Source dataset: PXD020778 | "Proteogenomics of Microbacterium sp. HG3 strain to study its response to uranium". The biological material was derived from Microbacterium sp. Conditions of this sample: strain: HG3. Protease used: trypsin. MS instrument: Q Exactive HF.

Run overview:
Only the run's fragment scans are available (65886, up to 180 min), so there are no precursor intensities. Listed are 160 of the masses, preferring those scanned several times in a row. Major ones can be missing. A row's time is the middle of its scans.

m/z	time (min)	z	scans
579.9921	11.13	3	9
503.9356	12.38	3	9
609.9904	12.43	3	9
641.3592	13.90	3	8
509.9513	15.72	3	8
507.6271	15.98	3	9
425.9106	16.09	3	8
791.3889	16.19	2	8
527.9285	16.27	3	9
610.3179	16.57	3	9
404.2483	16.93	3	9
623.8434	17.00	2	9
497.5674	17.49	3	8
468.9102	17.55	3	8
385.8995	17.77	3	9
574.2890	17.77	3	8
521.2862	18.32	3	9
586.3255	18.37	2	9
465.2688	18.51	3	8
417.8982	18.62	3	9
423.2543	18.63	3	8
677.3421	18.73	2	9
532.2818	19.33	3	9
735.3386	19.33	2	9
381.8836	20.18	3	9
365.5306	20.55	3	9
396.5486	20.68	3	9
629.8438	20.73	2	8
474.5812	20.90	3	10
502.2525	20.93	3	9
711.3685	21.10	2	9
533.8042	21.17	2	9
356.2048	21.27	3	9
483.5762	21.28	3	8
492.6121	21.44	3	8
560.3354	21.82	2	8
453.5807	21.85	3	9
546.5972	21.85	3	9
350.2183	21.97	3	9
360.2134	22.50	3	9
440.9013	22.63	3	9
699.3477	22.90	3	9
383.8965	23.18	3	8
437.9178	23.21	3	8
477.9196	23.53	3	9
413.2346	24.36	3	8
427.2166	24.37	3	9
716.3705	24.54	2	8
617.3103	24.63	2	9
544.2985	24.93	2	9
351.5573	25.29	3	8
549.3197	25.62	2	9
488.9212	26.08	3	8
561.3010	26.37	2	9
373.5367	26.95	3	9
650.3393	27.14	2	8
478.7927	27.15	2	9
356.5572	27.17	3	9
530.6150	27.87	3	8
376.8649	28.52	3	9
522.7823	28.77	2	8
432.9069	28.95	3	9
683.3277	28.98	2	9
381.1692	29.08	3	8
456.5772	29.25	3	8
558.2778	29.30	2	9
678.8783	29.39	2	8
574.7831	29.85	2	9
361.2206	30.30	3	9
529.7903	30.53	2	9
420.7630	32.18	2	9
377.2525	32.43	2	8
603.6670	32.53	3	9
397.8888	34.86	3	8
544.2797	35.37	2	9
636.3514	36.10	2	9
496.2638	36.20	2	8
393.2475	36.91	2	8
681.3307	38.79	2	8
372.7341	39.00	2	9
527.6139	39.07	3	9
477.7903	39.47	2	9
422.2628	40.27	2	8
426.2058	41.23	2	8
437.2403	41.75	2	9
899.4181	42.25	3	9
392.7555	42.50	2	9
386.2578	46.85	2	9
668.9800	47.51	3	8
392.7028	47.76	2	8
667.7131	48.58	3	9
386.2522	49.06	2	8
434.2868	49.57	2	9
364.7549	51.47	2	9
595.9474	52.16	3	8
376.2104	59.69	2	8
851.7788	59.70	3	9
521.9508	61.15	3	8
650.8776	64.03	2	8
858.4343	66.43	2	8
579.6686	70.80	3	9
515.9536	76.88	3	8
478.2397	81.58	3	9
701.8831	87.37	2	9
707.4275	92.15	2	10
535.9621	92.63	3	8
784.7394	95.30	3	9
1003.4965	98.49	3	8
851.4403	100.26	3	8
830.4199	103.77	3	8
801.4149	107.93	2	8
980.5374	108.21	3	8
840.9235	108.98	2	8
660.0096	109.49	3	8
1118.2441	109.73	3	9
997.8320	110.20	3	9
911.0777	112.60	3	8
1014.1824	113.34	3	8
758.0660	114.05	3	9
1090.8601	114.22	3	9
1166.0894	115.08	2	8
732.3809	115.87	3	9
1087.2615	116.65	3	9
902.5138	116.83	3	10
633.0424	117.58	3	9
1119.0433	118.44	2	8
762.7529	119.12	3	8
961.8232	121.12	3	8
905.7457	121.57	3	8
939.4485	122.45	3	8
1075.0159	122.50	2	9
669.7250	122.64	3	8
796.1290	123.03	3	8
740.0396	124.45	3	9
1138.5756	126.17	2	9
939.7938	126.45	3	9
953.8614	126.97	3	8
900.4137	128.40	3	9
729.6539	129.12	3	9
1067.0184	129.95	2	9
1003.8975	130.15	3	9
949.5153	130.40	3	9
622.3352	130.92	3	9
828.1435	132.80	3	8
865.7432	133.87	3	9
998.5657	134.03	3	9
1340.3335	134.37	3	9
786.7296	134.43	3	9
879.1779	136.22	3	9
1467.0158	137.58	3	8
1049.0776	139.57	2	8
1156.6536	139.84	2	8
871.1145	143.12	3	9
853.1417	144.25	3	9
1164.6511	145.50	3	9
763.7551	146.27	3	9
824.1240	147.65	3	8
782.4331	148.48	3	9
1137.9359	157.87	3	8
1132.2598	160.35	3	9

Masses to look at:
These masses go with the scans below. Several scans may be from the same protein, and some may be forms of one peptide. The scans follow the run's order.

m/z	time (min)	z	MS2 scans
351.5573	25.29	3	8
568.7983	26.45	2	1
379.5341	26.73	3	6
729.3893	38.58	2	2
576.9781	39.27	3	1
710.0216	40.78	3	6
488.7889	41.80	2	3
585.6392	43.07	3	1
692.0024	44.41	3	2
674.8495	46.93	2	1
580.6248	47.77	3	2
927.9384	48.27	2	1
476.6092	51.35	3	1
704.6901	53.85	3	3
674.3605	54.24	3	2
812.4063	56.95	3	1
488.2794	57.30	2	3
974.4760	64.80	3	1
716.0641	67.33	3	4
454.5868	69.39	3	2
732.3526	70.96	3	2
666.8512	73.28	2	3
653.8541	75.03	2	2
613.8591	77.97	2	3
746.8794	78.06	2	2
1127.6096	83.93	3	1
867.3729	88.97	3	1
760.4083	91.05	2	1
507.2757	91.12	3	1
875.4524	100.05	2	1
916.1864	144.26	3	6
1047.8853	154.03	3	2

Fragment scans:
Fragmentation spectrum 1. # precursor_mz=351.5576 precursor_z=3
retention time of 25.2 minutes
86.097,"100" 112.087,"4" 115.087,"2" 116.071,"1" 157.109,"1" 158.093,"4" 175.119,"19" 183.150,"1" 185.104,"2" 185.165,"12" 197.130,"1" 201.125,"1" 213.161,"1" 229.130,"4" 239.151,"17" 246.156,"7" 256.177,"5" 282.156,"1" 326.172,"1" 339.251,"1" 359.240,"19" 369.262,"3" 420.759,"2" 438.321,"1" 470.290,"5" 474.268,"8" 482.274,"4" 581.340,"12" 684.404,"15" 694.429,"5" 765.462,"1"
Annotation: 175.12 is y1 +R, 246.16 is y2 +A, 359.24 is y3 +I, 474.27 is y4 +D, 684.40 is y6 +PI, 420.76 is y7++ +R, 470.29 is y8++ +V, 213.16 is b2 +IV, 369.26 is b3 +R, 694.43 is b6 +PID, 157.11 is y1-H2O, 158.09 is y1-NH3, 229.13 is y2-NH3, 185.17 is a2, 256.18 is int VR, 326.17 is int PID, 482.27 is int RPID, 86.10 is immonium L/I, 112.09 is immonium R-NH3
Peptide candidates:
1) IVRPIDIAR (very high)
Source protein: MarR family transcriptional regulator (NMQ05_01215, A0ACD4B6U1, Microbacterium maritypicum)

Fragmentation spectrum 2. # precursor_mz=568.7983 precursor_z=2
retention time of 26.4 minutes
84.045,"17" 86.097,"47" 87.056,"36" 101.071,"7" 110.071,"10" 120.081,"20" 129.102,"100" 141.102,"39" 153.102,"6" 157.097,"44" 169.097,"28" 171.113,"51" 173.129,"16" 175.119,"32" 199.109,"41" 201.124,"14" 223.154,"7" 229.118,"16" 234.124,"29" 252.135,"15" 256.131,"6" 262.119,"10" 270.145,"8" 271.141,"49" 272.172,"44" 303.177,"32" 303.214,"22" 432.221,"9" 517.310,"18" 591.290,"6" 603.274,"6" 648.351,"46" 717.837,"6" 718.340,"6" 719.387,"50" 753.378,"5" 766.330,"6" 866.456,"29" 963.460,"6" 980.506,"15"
Annotation: 303.21 is y2 +RK, 517.31 is y4 +VD, 648.35 is y5 +M, 719.39 is y6 +A, 866.46 is y7 +F, 980.51 is y8 +N, 157.10 is b2 +GV, 271.14 is b3 +N, 129.10 is a2, 234.12 is int NF-CO, 262.12 is int NF, 432.22 is int VNFA, 87.06 is immonium N, 120.08 is immonium F
Peptide candidates:
1) GVNFAMVDRK (very high)

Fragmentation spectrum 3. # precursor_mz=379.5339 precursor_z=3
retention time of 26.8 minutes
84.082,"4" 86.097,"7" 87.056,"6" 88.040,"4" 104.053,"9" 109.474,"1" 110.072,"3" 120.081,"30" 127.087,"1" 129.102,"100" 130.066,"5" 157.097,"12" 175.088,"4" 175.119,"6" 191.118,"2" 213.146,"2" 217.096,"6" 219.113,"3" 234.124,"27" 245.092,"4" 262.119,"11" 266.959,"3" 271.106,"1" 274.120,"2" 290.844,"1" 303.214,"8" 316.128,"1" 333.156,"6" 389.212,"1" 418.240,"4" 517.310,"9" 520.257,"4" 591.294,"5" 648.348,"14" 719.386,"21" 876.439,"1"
Same neutral mass as scan 2, in a different charge state and at about the same time. Recurring here: that scan's b2, y2, y4, y5 and y6.
Annotation: 303.21 is y2 +RK, 418.24 is y3 +D, 517.31 is y4 +V, 648.35 is y5 +M, 719.39 is y6 +A, 157.10 is b2 +GV, 129.10 is a2, 191.12 is int FA-CO, 219.11 is int FA, 234.12 is int NF-CO, 262.12 is int NF, 333.16 is int NFA, 84.08 is immonium K-NH3, 87.06 is immonium N, 88.04 is immonium D, 104.05 is immonium M, 120.08 is immonium F
Peptide candidates:
1) GVNFAMVDRK (very high)

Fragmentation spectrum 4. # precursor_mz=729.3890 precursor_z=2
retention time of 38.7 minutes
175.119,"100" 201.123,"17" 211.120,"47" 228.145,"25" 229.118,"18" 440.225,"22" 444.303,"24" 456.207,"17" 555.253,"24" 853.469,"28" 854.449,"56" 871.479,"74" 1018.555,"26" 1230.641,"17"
Annotation: 175.12 is y1 +R, 1018.56 is y10, 1230.64 is y12 +PD, 228.15 is b2 +AR, 440.23 is b4 +PD, 555.25 is b5 +D, 211.12 is b2-NH3, 201.12 is int SL
Peptide candidates:
1) ARPDDSVSLSALAR (high)
Source protein: Bifunctional [glutamine synthetase] adenylyltransferase/[glutamine synthetase]-adenylyl-L-tyrosine phosphorylase (F6W70_08990, A0AAD4A0E2, Microbacterium maritypicum)

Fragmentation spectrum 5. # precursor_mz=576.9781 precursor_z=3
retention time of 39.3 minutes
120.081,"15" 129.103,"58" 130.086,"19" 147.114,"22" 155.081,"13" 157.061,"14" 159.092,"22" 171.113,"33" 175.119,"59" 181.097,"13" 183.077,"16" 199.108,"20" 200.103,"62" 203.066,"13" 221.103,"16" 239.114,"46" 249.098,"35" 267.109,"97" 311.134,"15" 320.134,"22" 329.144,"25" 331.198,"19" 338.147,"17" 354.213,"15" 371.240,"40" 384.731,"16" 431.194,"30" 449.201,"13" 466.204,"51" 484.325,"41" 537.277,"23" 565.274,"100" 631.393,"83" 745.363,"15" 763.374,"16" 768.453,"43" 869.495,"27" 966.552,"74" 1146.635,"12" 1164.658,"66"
Annotation: 175.12 is y1 +R, 371.24 is y3 +PV, 484.33 is y4 +L, 631.39 is y5 +F, 768.45 is y6 +H, 384.73 is y6++, 869.50 is y7 +T, 966.55 is y8 +P, 1164.66 is y10 +PT, 267.11 is b2 +HE, 338.15 is b3 +A, 466.20 is b4 +Q, 565.27 is b5 +V, 763.37 is b7 +PT, 354.21 is y3-NH3, 1146.64 is y10-H2O, 249.10 is b2-H2O, 320.13 is b3-H2O, 745.36 is b7-H2O, 239.11 is a2, 537.28 is a5, 171.11 is int PT-CO, 181.10 is int PT-H2O, 199.11 is int PT, 200.10 is int AQ, 311.13 is int EAQ-H2O, 329.14 is int EAQ, 120.08 is immonium F
Peptide candidates:
1) HEAQVPTPTHFLPVR (very high)
Source protein: Beta-propeller fold lactonase family protein (PWF71_00485, A0AAJ6AQZ8, Microbacterium maritypicum)

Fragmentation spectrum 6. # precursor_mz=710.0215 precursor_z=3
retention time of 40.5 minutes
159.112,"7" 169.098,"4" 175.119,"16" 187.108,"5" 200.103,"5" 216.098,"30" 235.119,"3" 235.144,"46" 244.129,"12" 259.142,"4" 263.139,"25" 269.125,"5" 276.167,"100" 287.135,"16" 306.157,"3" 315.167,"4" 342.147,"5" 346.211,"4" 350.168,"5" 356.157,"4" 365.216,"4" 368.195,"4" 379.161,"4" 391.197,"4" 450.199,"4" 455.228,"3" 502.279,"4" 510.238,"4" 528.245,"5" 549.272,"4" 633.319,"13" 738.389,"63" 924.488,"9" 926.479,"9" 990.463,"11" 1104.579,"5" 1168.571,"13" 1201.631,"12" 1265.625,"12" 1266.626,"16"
Annotation: 175.12 is y1 +R, 276.17 is y2 +T, 391.20 is y3 +D, 738.39 is y6 +PHL, 924.49 is y8 +SV, 1168.57 is y10 +PM[Oxidation], 1265.63 is y11 +P, 633.32 is y11++, 263.14 is b2 +VY, 350.17 is b3 +S, 549.27 is b5 +QA, 259.14 is y2-NH3, 244.13 is y4-NH3++, 1104.58 is y10-CH4SO, 1201.63 is y11-CH4SO, 235.14 is a2, 159.11 is int SV-CO, 169.10 is int AP, 187.11 is int SV, 200.10 is int QA, 216.10 is int SQ, 235.12 is int PH, 269.13 is int SQA-H2O, 287.14 is int SQA, 315.17 is int ASVG, 342.15 is int PPM[Oxidation], 379.16 is int YSQ, 450.20 is int YSQA, 528.25 is int PPM[Oxidation]SV, 1266.63 is y11 M+1
Peptide candidates:
1) VYSQASVGAPPM[Oxidation]SVPHLDTR (very high)
Source protein: Probable malate:quinone oxidoreductase (mqo, A0A4Y4B1B1, Microbacterium maritypicum)

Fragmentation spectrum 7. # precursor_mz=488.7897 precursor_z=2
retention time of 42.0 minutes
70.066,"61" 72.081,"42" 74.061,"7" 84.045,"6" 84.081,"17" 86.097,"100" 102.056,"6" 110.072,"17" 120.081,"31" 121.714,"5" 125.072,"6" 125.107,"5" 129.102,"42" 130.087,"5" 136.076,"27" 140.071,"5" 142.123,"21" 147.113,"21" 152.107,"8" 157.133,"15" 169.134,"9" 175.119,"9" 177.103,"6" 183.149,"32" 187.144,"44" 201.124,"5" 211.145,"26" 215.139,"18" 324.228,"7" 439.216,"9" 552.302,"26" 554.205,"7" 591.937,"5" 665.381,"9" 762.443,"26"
Annotation: 147.11 is y1 +K, 439.22 is y3 +YE, 552.30 is y4 +L, 665.38 is y5 +I, 762.44 is y6 +P, 215.14 is b2 +LT, 129.10 is y1-H2O, 130.09 is y1-NH3, 187.14 is a2, 183.15 is int PI-CO, 211.15 is int PI, 324.23 is int PIL, 70.07 is immonium P, 74.06 is immonium T, 84.05 is immonium E-H2O, 84.08 is immonium K-NH3, 86.10 is immonium L/I, 102.06 is immonium E, 136.08 is immonium Y
Peptide candidates:
1) LTPILYEK (very high)

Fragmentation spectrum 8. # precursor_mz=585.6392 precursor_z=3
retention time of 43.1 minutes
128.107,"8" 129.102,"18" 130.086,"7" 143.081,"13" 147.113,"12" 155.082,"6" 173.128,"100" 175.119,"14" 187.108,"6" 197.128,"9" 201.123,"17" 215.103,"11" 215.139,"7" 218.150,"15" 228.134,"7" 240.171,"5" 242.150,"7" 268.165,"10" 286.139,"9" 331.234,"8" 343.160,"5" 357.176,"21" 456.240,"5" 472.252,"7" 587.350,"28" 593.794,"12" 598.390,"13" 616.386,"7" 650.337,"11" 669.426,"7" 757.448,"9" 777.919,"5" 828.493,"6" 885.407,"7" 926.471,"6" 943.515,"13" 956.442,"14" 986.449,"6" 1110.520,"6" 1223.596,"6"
Annotation: 175.12 is y1 +R, 616.39 is y5, 472.25 is y8++ +PDD, 593.79 is y11++ +GGE, 650.34 is y12++ +L, 143.08 is b2 +AA, 242.15 is b3 +V, 357.18 is b4 +D, 926.47 is y8-NH3, 228.13 is int LGG, 286.14 is int AVD
Peptide candidates:
1) AAVDVLGGEPDDATLRR (very high)
Probably mixed in: TVDLDRDNGVAPGIIAK/3 at m/z 585.32, with 147.11 is y1, 201.12 is b2, 218.15 is y2, 331.23 is y3, 598.39 is y6, 669.43 is y7, 986.45 is b9

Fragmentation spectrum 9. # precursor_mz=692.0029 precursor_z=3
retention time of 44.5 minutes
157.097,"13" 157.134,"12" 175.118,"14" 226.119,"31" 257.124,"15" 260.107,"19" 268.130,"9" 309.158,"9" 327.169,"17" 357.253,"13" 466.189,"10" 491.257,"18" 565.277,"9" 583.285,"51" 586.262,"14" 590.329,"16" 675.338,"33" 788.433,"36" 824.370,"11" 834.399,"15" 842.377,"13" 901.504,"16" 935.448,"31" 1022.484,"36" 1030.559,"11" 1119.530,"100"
Annotation: 175.12 is y1 +R, 491.26 is y4 +NTT, 590.33 is y5 +V, 834.40 is y7 +ED, 935.45 is y8 +T, 1022.48 is y9 +S, 1119.53 is y10 +P, 257.12 is b2 +QQ, 583.29 is b5 +PTQ, 842.38 is b7 +MQ, 565.28 is b5-H2O, 824.37 is b7-H2O, 226.12 is int QP, 260.11 is int QM, 309.16 is int QPT-H2O, 327.17 is int QPT
Peptide candidates:
1) QQPTQMQLPSTEDVNTTR (very high)

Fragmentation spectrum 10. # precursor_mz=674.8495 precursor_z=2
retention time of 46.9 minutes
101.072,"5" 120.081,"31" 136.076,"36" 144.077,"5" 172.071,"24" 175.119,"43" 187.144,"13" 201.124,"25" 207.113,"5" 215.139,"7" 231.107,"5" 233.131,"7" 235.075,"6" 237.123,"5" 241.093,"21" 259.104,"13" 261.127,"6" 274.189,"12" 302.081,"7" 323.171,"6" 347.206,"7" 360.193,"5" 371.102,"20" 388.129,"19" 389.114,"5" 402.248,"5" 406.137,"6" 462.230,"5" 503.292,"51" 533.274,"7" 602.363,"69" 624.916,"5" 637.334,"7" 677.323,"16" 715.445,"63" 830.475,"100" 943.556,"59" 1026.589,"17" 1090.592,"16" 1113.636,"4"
Annotation: 175.12 is y1 +R, 274.19 is y2 +V, 402.25 is y3 +Q, 503.29 is y4 +T, 602.36 is y5 +V, 715.45 is y6 +I, 830.48 is y7 +D, 943.56 is y8 +L, 1090.59 is y9 +M[Oxidation], 172.07 is b2 +NG, 259.10 is b3 +S, 406.14 is b4 +M[Oxidation], 1026.59 is y9-CH4SO, 241.09 is b3-H2O, 388.13 is b4-H2O, 389.11 is b4-NH3, 144.08 is a2, 231.11 is a3, 201.12 is int VT, 233.13 is int M[Oxidation]L-CO, 235.08 is int SM[Oxidation], 261.13 is int M[Oxidation]L, 101.07 is immonium Q
Peptide candidates:
1) NGSM[Oxidation]LDIVTQVR (very high)
Source protein: Probable malate:quinone oxidoreductase (mqo, A0A4Y4B1B1, Microbacterium maritypicum)

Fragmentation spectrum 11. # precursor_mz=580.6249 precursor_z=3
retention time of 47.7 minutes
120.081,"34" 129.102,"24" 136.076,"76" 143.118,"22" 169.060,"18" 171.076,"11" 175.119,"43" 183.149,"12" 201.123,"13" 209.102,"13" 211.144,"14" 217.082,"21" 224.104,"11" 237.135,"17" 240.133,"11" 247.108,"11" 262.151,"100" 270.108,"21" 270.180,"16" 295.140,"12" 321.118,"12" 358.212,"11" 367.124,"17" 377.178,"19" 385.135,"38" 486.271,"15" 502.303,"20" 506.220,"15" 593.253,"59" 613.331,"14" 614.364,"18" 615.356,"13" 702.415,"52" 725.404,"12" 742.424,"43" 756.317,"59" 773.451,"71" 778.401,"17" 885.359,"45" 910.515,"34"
Annotation: 175.12 is y1 +R, 262.15 is y2 +S, 377.18 is y3 +D, 506.22 is y4 +E, 593.25 is y5 +S, 756.32 is y6 +Y, 885.36 is y7 +E, 614.36 is b5, 742.42 is b7 +AG, 240.13 is b2-NH3, 120.08 is b2-H2O++, 725.40 is b7-NH3, 183.15 is int PL-CO, 211.14 is int PL, 217.08 is int SE, 358.21 is int PLF, 486.27 is int QPLF, 136.08 is immonium Y
Peptide candidates:
1) KQPLFAGIEYSEDSR (very high)
Source protein: Probable malate:quinone oxidoreductase (mqo, A0A4Y4B1B1, Microbacterium maritypicum)

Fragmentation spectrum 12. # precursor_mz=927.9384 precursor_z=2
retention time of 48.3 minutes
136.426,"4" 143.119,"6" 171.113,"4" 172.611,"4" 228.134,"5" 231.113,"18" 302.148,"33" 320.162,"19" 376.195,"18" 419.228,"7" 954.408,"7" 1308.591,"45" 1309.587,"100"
Annotation: 376.20 is y4, 1308.59 is y14, 320.16 is b3 +FTA, 419.23 is b4 +V, 231.11 is b2-H2O, 302.15 is b3-H2O, 143.12 is int AV-CO, 171.11 is int AV, 228.13 is int VQ
Peptide candidates:
1) FTAVQPGSISSGMTDGSGR (high)
Source protein: SDR family NAD(P)-dependent oxidoreductase (PWF71_12005, A0AAJ5V986, Microbacterium maritypicum)

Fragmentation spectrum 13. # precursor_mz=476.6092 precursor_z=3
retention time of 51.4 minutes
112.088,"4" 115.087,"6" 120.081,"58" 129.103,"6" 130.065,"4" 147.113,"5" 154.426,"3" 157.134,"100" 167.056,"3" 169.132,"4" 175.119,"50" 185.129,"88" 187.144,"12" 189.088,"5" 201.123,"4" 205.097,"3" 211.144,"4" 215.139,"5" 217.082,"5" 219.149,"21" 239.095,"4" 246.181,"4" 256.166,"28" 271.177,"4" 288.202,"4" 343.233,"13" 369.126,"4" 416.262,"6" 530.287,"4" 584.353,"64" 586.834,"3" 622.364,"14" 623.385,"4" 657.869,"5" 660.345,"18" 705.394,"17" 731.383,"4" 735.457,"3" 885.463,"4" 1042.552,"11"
Annotation: 175.12 is y1 +R, 288.20 is y2 +L, 416.26 is y4 +GA, 584.35 is y6 +PA, 530.29 is y10++, 586.83 is y11++ +I, 657.87 is y13++ +AA, 185.13 is b2 +LA, 256.17 is b3 +A, 271.18 is y2-NH3, 1042.55 is y10-NH3, 157.13 is a2, 205.10 is int GF, 112.09 is immonium R-NH3, 120.08 is immonium F
Peptide candidates:
1) LAAIGFRDPAGALR (very high)
Source protein: Bifunctional [glutamine synthetase] adenylyltransferase/[glutamine synthetase]-adenylyl-L-tyrosine phosphorylase (F6W70_08990, A0AAD4A0E2, Microbacterium maritypicum)

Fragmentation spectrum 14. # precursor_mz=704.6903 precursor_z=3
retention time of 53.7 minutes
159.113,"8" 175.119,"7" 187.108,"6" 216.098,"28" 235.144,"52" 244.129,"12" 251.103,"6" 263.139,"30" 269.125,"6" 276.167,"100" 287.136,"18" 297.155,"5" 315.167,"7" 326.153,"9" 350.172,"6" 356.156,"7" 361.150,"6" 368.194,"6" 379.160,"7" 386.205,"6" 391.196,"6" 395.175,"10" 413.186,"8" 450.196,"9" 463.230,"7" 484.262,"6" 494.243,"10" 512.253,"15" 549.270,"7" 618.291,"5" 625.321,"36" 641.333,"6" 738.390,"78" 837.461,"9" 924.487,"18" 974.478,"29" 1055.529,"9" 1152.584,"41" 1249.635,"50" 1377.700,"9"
Against scan 6, this peptide measures about 15.99 Da lighter. The peaks in common include scan 6's b2, b3, b5, y1, y2, y3, y6 and y8. Shifted by that mass, divided by the ion's charge: that scan's y10 to 1152.58, y11 to 1249.64, y11++ to 625.32.
Annotation: 175.12 is y1 +R, 276.17 is y2 +T, 391.20 is y3 +D, 641.33 is y5 +HL, 738.39 is y6 +P, 837.46 is y7 +V, 924.49 is y8 +S, 1055.53 is y9 +M, 1152.58 is y10 +P, 1249.64 is y11 +P, 625.32 is y11++, 1377.70 is y13 +GA, 263.14 is b2 +VY, 350.17 is b3 +S, 549.27 is b5 +QA, 244.13 is y4-NH3++, 618.29 is b6-H2O, 235.14 is a2, 159.11 is int SV-CO, 187.11 is int SV, 216.10 is int SQ, 251.10 is int YS, 269.13 is int SQA-H2O, 287.14 is int SQA, 315.17 is int ASVG, 326.15 is int PPM, 361.15 is int YSQ-H2O, 379.16 is int YSQ, 386.21 is int QASV, 413.19 is int PPMS, 450.20 is int YSQA, 463.23 is int PHLD, 512.25 is int PPMSV
Peptide candidates:
1) VYSQASVGAPPMSVPHLDTR (very high)
Source protein: Probable malate:quinone oxidoreductase (mqo, A0A4Y4B1B1, Microbacterium maritypicum)

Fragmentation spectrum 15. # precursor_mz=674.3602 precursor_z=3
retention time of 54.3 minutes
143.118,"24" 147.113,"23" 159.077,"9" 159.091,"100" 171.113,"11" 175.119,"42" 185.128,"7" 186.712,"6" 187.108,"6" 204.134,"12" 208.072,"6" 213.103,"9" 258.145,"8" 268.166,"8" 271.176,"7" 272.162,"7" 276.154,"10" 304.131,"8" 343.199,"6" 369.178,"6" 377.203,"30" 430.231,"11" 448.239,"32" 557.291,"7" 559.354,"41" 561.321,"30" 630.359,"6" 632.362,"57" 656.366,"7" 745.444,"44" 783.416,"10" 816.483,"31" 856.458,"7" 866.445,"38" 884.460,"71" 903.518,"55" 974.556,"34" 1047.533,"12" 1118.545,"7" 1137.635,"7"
Annotation: 147.11 is y1 +K, 276.15 is y2 +E, 377.20 is y3 +T, 448.24 is y4 +A, 561.32 is y5 +I, 632.36 is y6 +A, 745.44 is y7 +L, 816.48 is y8 +A, 903.52 is y9 +S, 974.56 is y10 +A, 1137.64 is y11 +Y, 171.11 is b2 +VA, 783.42 is b8, 884.46 is b9 +T, 1047.53 is b10 +Y, 1118.55 is b11 +A, 258.15 is y2-H2O, 430.23 is y4-H2O, 272.16 is y5-H2O++, 866.45 is b9-H2O, 143.12 is a2, 856.46 is a9, 159.08 is int GT, 185.13 is int AI, 343.20 is int ASAL
Peptide candidates:
1) VAIRDGNGTYASALAIATEK (very high)

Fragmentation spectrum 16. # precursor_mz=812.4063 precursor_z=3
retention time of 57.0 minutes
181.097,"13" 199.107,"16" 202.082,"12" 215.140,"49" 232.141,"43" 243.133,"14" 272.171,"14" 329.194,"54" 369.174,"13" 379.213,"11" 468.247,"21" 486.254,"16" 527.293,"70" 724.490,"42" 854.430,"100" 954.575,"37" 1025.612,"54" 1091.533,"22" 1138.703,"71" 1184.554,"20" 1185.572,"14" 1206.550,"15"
Annotation: 232.14 is y2 +GR, 329.19 is y3 +P, 527.29 is y5 +PT, 1184.55 is y11, 243.13 is b2 +EI, 854.43 is b9, 215.14 is a2, 181.10 is int PT-H2O, 199.11 is int PT, 202.08 is int SN
Peptide candidates:
1) EITGPTSPAALAAASNEPTEPTPGR (high)

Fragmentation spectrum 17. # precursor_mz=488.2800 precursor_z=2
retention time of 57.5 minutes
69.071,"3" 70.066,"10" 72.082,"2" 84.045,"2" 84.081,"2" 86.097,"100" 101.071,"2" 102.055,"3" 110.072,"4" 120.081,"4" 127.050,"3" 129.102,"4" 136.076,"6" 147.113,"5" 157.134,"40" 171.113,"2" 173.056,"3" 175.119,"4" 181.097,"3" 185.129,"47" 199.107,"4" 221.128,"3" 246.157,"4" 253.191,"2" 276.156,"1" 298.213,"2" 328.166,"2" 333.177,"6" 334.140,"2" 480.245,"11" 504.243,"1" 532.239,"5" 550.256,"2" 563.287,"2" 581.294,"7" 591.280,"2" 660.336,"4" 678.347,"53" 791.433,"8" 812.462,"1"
Annotation: 147.11 is y1 +K, 276.16 is y2 +E, 333.18 is y3 +G, 480.25 is y4 +F, 581.29 is y5 +T, 678.35 is y6 +P, 791.43 is y7 +I, 185.13 is b2 +AL, 298.21 is b3 +I, 129.10 is y1-H2O, 563.29 is y5-H2O, 660.34 is y6-H2O, 157.13 is a2, 171.11 is int PT-CO, 181.10 is int PT-H2O, 199.11 is int PT, 334.14 is int FGE, 532.24 is int PTFGE, 70.07 is immonium P, 84.05 is immonium E-H2O, 84.08 is immonium K-NH3, 86.10 is immonium L/I, 102.06 is immonium E, 120.08 is immonium F
Peptide candidates:
1) ALIPTFGEK (very high)
Source protein: Probable malate:quinone oxidoreductase (mqo, A0A4Y4B1B1, Microbacterium maritypicum)

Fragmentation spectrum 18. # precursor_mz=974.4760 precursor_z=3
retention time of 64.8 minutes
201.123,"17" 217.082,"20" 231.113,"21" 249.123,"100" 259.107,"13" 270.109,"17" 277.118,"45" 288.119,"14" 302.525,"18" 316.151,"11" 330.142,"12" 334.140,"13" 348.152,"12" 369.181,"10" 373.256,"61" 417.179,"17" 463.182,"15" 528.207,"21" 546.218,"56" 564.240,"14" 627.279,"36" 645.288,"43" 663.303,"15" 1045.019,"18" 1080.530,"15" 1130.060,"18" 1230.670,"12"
Annotation: 373.26 is y3 +VVR, 1045.02 is y18++, 1080.53 is y19++ +A, 1130.06 is y20++ +V, 277.12 is b2 +EF, 348.15 is b3 +A, 463.18 is b4 +D, 564.24 is b5 +T, 663.30 is b6 +V, 259.11 is b2-H2O, 330.14 is b3-H2O, 546.22 is b5-H2O, 645.29 is b6-H2O, 249.12 is a2, 201.12 is int TV, 217.08 is int DT, 270.11 is int ADT-H2O, 288.12 is int ADT, 316.15 is int DTV, 334.14 is int FAD
Peptide candidates:
1) EFADTVVAPQAYEADRTHTLSMDVVR (high)

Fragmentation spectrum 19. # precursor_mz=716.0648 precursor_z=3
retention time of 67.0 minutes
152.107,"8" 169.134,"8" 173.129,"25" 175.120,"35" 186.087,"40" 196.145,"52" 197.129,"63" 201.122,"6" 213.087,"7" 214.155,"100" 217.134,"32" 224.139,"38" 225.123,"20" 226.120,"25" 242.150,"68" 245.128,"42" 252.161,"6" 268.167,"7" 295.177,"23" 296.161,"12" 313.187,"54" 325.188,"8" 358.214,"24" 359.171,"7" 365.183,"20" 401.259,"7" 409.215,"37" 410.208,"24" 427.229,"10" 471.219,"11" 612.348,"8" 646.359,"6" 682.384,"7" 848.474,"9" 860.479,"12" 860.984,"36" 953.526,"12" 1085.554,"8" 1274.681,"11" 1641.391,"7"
Annotation: 175.12 is y1 +R, 612.35 is y6, 646.36 is y12++, 860.48 is y16++, 242.15 is b2 +QL, 313.19 is b3 +A, 427.23 is b4 +N, 848.47 is y8-NH3, 1274.68 is y12-NH3, 224.14 is b2-H2O, 225.12 is b2-NH3, 295.18 is b3-H2O, 296.16 is b3-NH3, 409.22 is b4-H2O, 410.21 is b4-NH3, 214.16 is a2, 186.09 is int AN, 213.09 is int PD, 217.13 is int PF-CO, 245.13 is int PF, 358.21 is int PFL, 359.17 is int NPF
Peptide candidates:
1) QLANPFLAPDLTPRPAATPR (high)

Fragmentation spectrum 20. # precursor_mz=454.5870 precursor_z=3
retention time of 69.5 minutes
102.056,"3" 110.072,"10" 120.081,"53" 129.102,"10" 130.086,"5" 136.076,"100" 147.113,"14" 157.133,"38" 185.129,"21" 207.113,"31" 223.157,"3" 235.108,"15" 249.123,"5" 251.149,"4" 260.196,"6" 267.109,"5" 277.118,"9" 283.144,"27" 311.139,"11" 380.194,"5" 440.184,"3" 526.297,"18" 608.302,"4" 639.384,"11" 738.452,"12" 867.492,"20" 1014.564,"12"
Annotation: none
Peptide candidates: not identified

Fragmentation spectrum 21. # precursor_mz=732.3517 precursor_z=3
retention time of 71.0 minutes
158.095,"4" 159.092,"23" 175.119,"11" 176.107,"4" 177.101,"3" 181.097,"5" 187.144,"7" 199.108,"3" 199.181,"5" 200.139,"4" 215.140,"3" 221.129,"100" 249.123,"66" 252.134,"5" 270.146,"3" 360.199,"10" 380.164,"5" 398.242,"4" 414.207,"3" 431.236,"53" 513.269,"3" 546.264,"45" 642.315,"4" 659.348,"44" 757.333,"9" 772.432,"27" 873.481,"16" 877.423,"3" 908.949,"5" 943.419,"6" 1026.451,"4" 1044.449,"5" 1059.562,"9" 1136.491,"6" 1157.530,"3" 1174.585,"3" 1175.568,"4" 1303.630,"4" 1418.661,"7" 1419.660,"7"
Annotation: 175.12 is y1 +R, 360.20 is y3 +GQ, 431.24 is y4 +A, 546.26 is y5 +D, 659.35 is y6 +I, 772.43 is y7 +L, 873.48 is y8 +T, 1059.56 is y9 +W, 1174.59 is y10 +D, 1303.63 is y11 +E, 1418.66 is y12 +D, 249.12 is b2 +TF, 380.16 is b3 +M, 1136.49 is b10, 158.10 is y1-NH3, 414.21 is y4-NH3, 642.32 is y6-NH3, 221.13 is a2, 181.10 is int PT-H2O, 187.14 is int TL-CO, 199.11 is int PT, 200.14 is int AK, 215.14 is int TL, 252.13 is int PTA-H2O, 270.15 is int PTA, 398.24 is int PTAK, 513.27 is int PTAKD, 159.09 is immonium W, 1419.66 is y12 M+1
Peptide candidates:
1) TFMPTAKDEDWTLIDAGQR (very high)
Source protein: Probable malate:quinone oxidoreductase (mqo, A0A4Y4B1B1, Microbacterium maritypicum)

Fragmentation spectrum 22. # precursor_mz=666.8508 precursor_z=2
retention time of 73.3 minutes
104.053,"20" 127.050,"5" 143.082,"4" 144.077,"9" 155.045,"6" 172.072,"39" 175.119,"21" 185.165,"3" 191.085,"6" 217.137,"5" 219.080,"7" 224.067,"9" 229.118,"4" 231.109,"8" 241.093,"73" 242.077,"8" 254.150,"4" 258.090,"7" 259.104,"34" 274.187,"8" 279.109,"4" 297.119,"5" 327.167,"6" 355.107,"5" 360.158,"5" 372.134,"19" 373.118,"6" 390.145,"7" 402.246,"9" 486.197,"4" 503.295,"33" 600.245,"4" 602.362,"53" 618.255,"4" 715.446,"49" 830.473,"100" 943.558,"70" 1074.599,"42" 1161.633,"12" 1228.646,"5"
Relative to scan 10, this peptide measures about 16.00 Da lighter. Recurring here: that scan's y1, y2, y3, y4, y5, y6, y7 and y8. Shifted by that mass: scan 10's b4 to 390.15, y9 to 1074.60.
Annotation: 175.12 is y1 +R, 274.19 is y2 +V, 402.25 is y3 +Q, 503.30 is y4 +T, 602.36 is y5 +V, 715.45 is y6 +I, 830.47 is y7 +D, 943.56 is y8 +L, 1074.60 is y9 +M, 1161.63 is y10 +S, 172.07 is b2 +NG, 259.10 is b3 +S, 390.15 is b4 +M, 618.26 is b6 +LD, 155.05 is b2-NH3, 241.09 is b3-H2O, 242.08 is b3-NH3, 372.13 is b4-H2O, 373.12 is b4-NH3, 486.20 is b5-NH3, 600.25 is b6-H2O, 144.08 is a2, 231.11 is a3, 191.09 is int SM-CO, 219.08 is int SM, 229.12 is int LD, 360.16 is int MLD, 104.05 is immonium M
Peptide candidates:
1) NGSMLDIVTQVR (very high)
Source protein: Probable malate:quinone oxidoreductase (mqo, A0A4Y4B1B1, Microbacterium maritypicum)

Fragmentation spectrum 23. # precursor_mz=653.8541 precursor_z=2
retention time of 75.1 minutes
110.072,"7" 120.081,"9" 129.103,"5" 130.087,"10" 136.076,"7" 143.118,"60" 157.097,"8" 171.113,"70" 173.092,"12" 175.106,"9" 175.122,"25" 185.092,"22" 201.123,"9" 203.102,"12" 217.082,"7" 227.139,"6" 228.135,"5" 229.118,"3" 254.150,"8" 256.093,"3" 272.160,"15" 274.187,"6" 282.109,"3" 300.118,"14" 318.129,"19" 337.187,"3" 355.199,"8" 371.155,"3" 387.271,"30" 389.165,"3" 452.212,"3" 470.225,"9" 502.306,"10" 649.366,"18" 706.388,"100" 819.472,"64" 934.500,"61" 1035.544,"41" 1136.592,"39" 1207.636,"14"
Annotation: 175.12 is y1 +R, 274.19 is y2 +V, 387.27 is y3 +L, 649.37 is y5 +FD, 706.39 is y6 +G, 819.47 is y7 +L, 934.50 is y8 +D, 1035.54 is y9 +T, 1136.59 is y10 +T, 1207.64 is y11 +A, 171.11 is b2 +VA, 272.16 is b3 +T, 254.15 is b3-H2O, 355.20 is b4-H2O, 470.23 is b5-H2O, 143.12 is a2, 173.09 is int AT, 175.11 is int TT-CO, 185.09 is int TT-H2O, 201.12 is int DL-CO, 203.10 is int TT, 217.08 is int TD, 229.12 is int DL, 300.12 is int TTD-H2O, 318.13 is int TTD, 389.17 is int ATTD, 120.08 is immonium F
Peptide candidates:
1) VATTDLGFDLVR (very high)
Source protein: Beta-propeller fold lactonase family protein (PWF71_00485, A0AAJ6AQZ8, Microbacterium maritypicum)

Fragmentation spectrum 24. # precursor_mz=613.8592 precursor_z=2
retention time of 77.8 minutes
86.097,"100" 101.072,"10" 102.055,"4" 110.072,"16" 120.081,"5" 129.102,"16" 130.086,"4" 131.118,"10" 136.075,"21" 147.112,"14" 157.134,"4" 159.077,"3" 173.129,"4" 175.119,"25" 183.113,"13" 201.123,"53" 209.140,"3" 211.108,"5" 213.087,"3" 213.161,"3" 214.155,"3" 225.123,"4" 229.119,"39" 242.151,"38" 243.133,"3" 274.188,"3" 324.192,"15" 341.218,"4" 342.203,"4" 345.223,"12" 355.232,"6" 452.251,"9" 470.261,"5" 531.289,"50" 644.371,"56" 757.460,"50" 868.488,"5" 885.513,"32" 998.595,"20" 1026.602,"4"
Annotation: 175.12 is y1 +R, 274.19 is y2 +V, 345.22 is y3 +A, 531.29 is y5 +GE, 644.37 is y6 +L, 757.46 is y7 +L, 885.51 is y8 +Q, 998.60 is y9 +L, 229.12 is b2 +EV, 342.20 is b3 +L, 470.26 is b4 +Q, 868.49 is y8-NH3, 211.11 is b2-H2O, 324.19 is b3-H2O, 452.25 is b4-H2O, 102.06 is a1, 201.12 is a2, 213.16 is int VL, 214.16 is int LQ-CO, 242.15 is int LQ, 341.22 is int VLQ, 355.23 is int LQL, 86.10 is immonium L/I, 101.07 is immonium Q
Peptide candidates:
1) EVLQLLGEAVR (very high)

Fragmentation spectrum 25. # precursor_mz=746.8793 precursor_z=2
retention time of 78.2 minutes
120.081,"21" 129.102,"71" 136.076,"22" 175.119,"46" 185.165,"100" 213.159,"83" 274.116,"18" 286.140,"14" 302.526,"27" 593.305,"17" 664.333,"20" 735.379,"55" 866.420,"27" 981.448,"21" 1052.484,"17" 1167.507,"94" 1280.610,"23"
Annotation: 175.12 is y1 +R, 593.31 is y5, 735.38 is y7 +AA, 866.42 is y8 +M, 981.45 is y9 +D, 1052.48 is y10 +A, 1167.51 is y11 +D, 213.16 is b2 +VL, 185.17 is a2, 120.08 is immonium F
Peptide candidates:
1) VLIDADMAAGDFVR (very high)
Source protein: DEAD/DEAH box helicase (NMQ05_09150, A0ACD4BAP0, Microbacterium maritypicum)

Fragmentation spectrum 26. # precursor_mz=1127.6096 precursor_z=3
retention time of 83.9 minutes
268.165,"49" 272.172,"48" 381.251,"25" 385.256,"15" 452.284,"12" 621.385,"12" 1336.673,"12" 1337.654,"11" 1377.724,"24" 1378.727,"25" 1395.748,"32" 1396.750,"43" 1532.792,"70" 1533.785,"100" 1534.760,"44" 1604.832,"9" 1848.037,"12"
Annotation: 272.17 is y2 +PR, 385.26 is y3 +I, 621.39 is y5 +HV, 1336.67 is y12, 1532.79 is y14 +PV, 1604.83 is y31++, 1395.75 is b14, 1377.72 is b14-H2O, 268.17 is int PVA, 381.25 is int IPVA, 1378.73 is b14-H2O M+1, 1396.75 is b14 M+1, 1533.79 is y14 M+1
Peptide candidates:
1) LGSVASELLHSSTIPVALAPVGTAQQDDHVIPR via the M+2 peak (low)

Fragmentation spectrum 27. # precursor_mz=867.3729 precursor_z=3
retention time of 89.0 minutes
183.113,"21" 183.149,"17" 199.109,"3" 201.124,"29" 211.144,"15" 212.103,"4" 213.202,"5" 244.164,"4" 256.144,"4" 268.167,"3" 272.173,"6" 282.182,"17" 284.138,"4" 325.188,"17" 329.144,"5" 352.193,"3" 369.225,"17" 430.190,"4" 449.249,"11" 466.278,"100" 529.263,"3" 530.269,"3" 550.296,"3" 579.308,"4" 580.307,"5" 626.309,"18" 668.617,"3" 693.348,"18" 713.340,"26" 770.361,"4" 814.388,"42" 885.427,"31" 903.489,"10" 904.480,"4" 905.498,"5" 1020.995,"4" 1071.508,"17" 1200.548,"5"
Annotation: none
Peptide candidates: no peptide assigned

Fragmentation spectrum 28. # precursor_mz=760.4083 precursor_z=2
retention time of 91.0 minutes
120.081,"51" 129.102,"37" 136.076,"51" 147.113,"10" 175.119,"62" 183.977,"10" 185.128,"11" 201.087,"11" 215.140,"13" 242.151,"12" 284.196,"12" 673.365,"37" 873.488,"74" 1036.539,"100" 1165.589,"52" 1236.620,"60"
Annotation: 175.12 is y1 +R, 673.37 is y6, 873.49 is y8 +LS, 1036.54 is y9 +Y, 1165.59 is y10 +E, 1236.62 is y11 +A, 284.20 is b3 +LGI, 185.13 is int IA, 201.09 is int AE, 242.15 is int QL, 136.08 is immonium Y
Peptide candidates:
1) LGIAEYLSAQLGER (high)

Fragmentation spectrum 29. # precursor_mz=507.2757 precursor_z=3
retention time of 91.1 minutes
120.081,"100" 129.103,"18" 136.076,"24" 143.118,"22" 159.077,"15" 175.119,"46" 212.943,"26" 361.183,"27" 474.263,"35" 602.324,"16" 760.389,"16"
Annotation: 175.12 is y1 +R, 361.18 is y3 +GE, 474.26 is y4 +L, 602.32 is y5 +Q, 760.39 is y7 +SA, 143.12 is a2, 159.08 is int SA, 136.08 is immonium Y
Peptide candidates:
1) LGIAEYLSAQLGER (high)

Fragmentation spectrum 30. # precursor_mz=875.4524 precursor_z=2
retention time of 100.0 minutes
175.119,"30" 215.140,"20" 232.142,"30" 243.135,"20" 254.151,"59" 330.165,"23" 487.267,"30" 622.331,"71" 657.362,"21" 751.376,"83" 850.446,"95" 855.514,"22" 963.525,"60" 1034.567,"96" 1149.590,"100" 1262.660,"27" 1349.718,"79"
Annotation: 175.12 is y1 +R, 232.14 is y2 +G, 622.33 is y6, 751.38 is y7 +E, 850.45 is y8 +V, 963.53 is y9 +L, 1034.57 is y10 +A, 1149.59 is y11 +D, 1262.66 is y12 +L, 1349.72 is y13 +S, 254.15 is b3-H2O, 215.14 is int TL, 243.14 is int LE, 330.17 is int LES
Peptide candidates:
1) GTLESLDALVEGGYIGR (very high)
Source protein: Bifunctional [glutamine synthetase] adenylyltransferase/[glutamine synthetase]-adenylyl-L-tyrosine phosphorylase (F6W70_08990, A0AAD4A0E2, Microbacterium maritypicum)

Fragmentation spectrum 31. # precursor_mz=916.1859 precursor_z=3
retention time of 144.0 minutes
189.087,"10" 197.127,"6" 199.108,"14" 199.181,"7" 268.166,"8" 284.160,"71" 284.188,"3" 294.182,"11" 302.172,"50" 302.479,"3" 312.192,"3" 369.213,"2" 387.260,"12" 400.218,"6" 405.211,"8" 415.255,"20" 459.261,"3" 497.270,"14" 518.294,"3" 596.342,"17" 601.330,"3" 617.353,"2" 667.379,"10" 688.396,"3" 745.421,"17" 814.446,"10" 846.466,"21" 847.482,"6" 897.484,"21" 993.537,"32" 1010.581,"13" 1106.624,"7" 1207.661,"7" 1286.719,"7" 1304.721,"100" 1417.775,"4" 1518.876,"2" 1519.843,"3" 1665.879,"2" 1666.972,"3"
Annotation: 405.21 is y3 +TER, 518.29 is y4 +L, 617.35 is y5 +V, 688.40 is y6 +A, 745.42 is y7 +G, 846.47 is y8 +T, 993.54 is y9 +F, 497.27 is y9++, 1106.62 is y10 +I, 1207.66 is y11 +T, 1304.72 is y12 +P, 1518.88 is y14 +TI, 189.09 is b2 +TS, 302.17 is b3 +L, 415.26 is b4 +I, 1010.58 is b10, 1286.72 is y12-H2O, 284.16 is b3-H2O, 387.26 is a4, 197.13 is int PV, 199.11 is int PT, 268.17 is int PVA, 294.18 is int TIP-H2O, 312.19 is int TIP, 369.21 is int PVAT, 400.22 is int VATQ, 459.26 is int FTIP, 596.34 is int PVATQV
Peptide candidates:
1) TSLIPVATQVAFTIPTIFTGAVLTER (very high)

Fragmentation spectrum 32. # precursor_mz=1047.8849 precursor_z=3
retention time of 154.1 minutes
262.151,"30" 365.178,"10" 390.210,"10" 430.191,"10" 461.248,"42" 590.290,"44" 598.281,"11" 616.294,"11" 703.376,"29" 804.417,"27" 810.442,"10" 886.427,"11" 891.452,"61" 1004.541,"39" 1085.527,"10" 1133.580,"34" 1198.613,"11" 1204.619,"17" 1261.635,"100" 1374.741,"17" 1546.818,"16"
Annotation: 262.15 is y2 +SR, 390.21 is y3 +Q, 461.25 is y4 +A, 590.29 is y5 +E, 703.38 is y6 +L, 804.42 is y7 +T, 891.45 is y8 +S, 1004.54 is y9 +L, 1133.58 is y10 +E, 1204.62 is y11 +A, 1261.64 is y12 +G, 1374.74 is y13 +L, 1546.82 is y15 +TA, 430.19 is b4, 616.29 is b6 +SV, 886.43 is b9 +AQA, 1085.53 is b11 +AQ, 1198.61 is b12 +L, 598.28 is b6-H2O
Peptide candidates:
1) TAEQSVAQAAQLVQAVTALGAELSTLEAQSR (very high)

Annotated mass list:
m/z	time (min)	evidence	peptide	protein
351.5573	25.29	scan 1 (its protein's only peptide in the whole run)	IVRPIDIAR	MarR family transcriptional regulator (A0ACD4B6U1) (rests on one peptide)
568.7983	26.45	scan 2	GVNFAMVDRK	-
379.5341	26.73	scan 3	GVNFAMVDRK	-
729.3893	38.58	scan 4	ARPDDSVSLSALAR	Bifunctional [glutamine synthetase] adenylyltransferase/[glutamine synthetase]-adenylyl-L-tyrosine phosphorylase (A0AAD4A0E2)
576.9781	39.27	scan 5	HEAQVPTPTHFLPVR	Beta-propeller fold lactonase family protein (A0AAJ6AQZ8)
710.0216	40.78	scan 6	VYSQASVGAPPM[Oxidation]SVPHLDTR	mqo
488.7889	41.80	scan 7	LTPILYEK	-
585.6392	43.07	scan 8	AAVDVLGGEPDDATLRR	-
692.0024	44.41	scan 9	QQPTQMQLPSTEDVNTTR	-
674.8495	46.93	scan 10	NGSM[Oxidation]LDIVTQVR	mqo
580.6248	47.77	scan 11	KQPLFAGIEYSEDSR	mqo
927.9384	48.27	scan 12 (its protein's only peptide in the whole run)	FTAVQPGSISSGMTDGSGR	SDR family NAD(P)-dependent oxidoreductase (A0AAJ5V986) (rests on one peptide)
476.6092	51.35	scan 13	LAAIGFRDPAGALR	Bifunctional [glutamine synthetase] adenylyltransferase/[glutamine synthetase]-adenylyl-L-tyrosine phosphorylase (A0AAD4A0E2)
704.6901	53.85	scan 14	VYSQASVGAPPMSVPHLDTR	mqo
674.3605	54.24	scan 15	VAIRDGNGTYASALAIATEK	-
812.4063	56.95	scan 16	EITGPTSPAALAAASNEPTEPTPGR	-
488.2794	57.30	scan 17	ALIPTFGEK	mqo
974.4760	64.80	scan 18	EFADTVVAPQAYEADRTHTLSMDVVR	-
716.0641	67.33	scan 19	QLANPFLAPDLTPRPAATPR	-
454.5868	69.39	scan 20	unknown	-
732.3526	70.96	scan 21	TFMPTAKDEDWTLIDAGQR	mqo
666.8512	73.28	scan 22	NGSMLDIVTQVR	mqo
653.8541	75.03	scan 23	VATTDLGFDLVR	Beta-propeller fold lactonase family protein (A0AAJ6AQZ8)
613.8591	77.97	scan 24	EVLQLLGEAVR	-
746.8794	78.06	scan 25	VLIDADMAAGDFVR	DEAD/DEAH box helicase (A0ACD4BAP0)
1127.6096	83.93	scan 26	LGSVASELLHSSTIPVALAPVGTAQQDDHVIPR via the M+2 peak (uncertain)	-
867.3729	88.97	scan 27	unknown	-
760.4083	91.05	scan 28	LGIAEYLSAQLGER	-
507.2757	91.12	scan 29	LGIAEYLSAQLGER	-
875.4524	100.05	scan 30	GTLESLDALVEGGYIGR	Bifunctional [glutamine synthetase] adenylyltransferase/[glutamine synthetase]-adenylyl-L-tyrosine phosphorylase (A0AAD4A0E2)
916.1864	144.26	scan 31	TSLIPVATQVAFTIPTIFTGAVLTER	-
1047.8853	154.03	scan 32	TAEQSVAQAAQLVQAVTALGAELSTLEAQSR	-

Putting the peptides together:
- Scans 4, 13 and 30: 3 peptides of Bifunctional [glutamine synthetase] adenylyltransferase/[glutamine synthetase]-adenylyl-L-tyrosine phosphorylase (F6W70_08990, A0AAD4A0E2, Microbacterium maritypicum). These scans cover residues 2-15, 400-416 and 516-529 of its 991 residues.
- Scans 5 and 23: 2 peptides of Beta-propeller fold lactonase family protein (PWF71_00485, A0AAJ6AQZ8, Microbacterium maritypicum). These scans cover residues 185-196 and 354-368 of its 368 residues.
- Scans 6, 10, 11, 14, 17, 21 and 22: 5 peptides of Probable malate:quinone oxidoreductase (mqo, A0A4Y4B1B1, Microbacterium maritypicum). These scans cover residues 135-149, 284-303, 326-337, 375-393 and 459-467 of its 490 residues.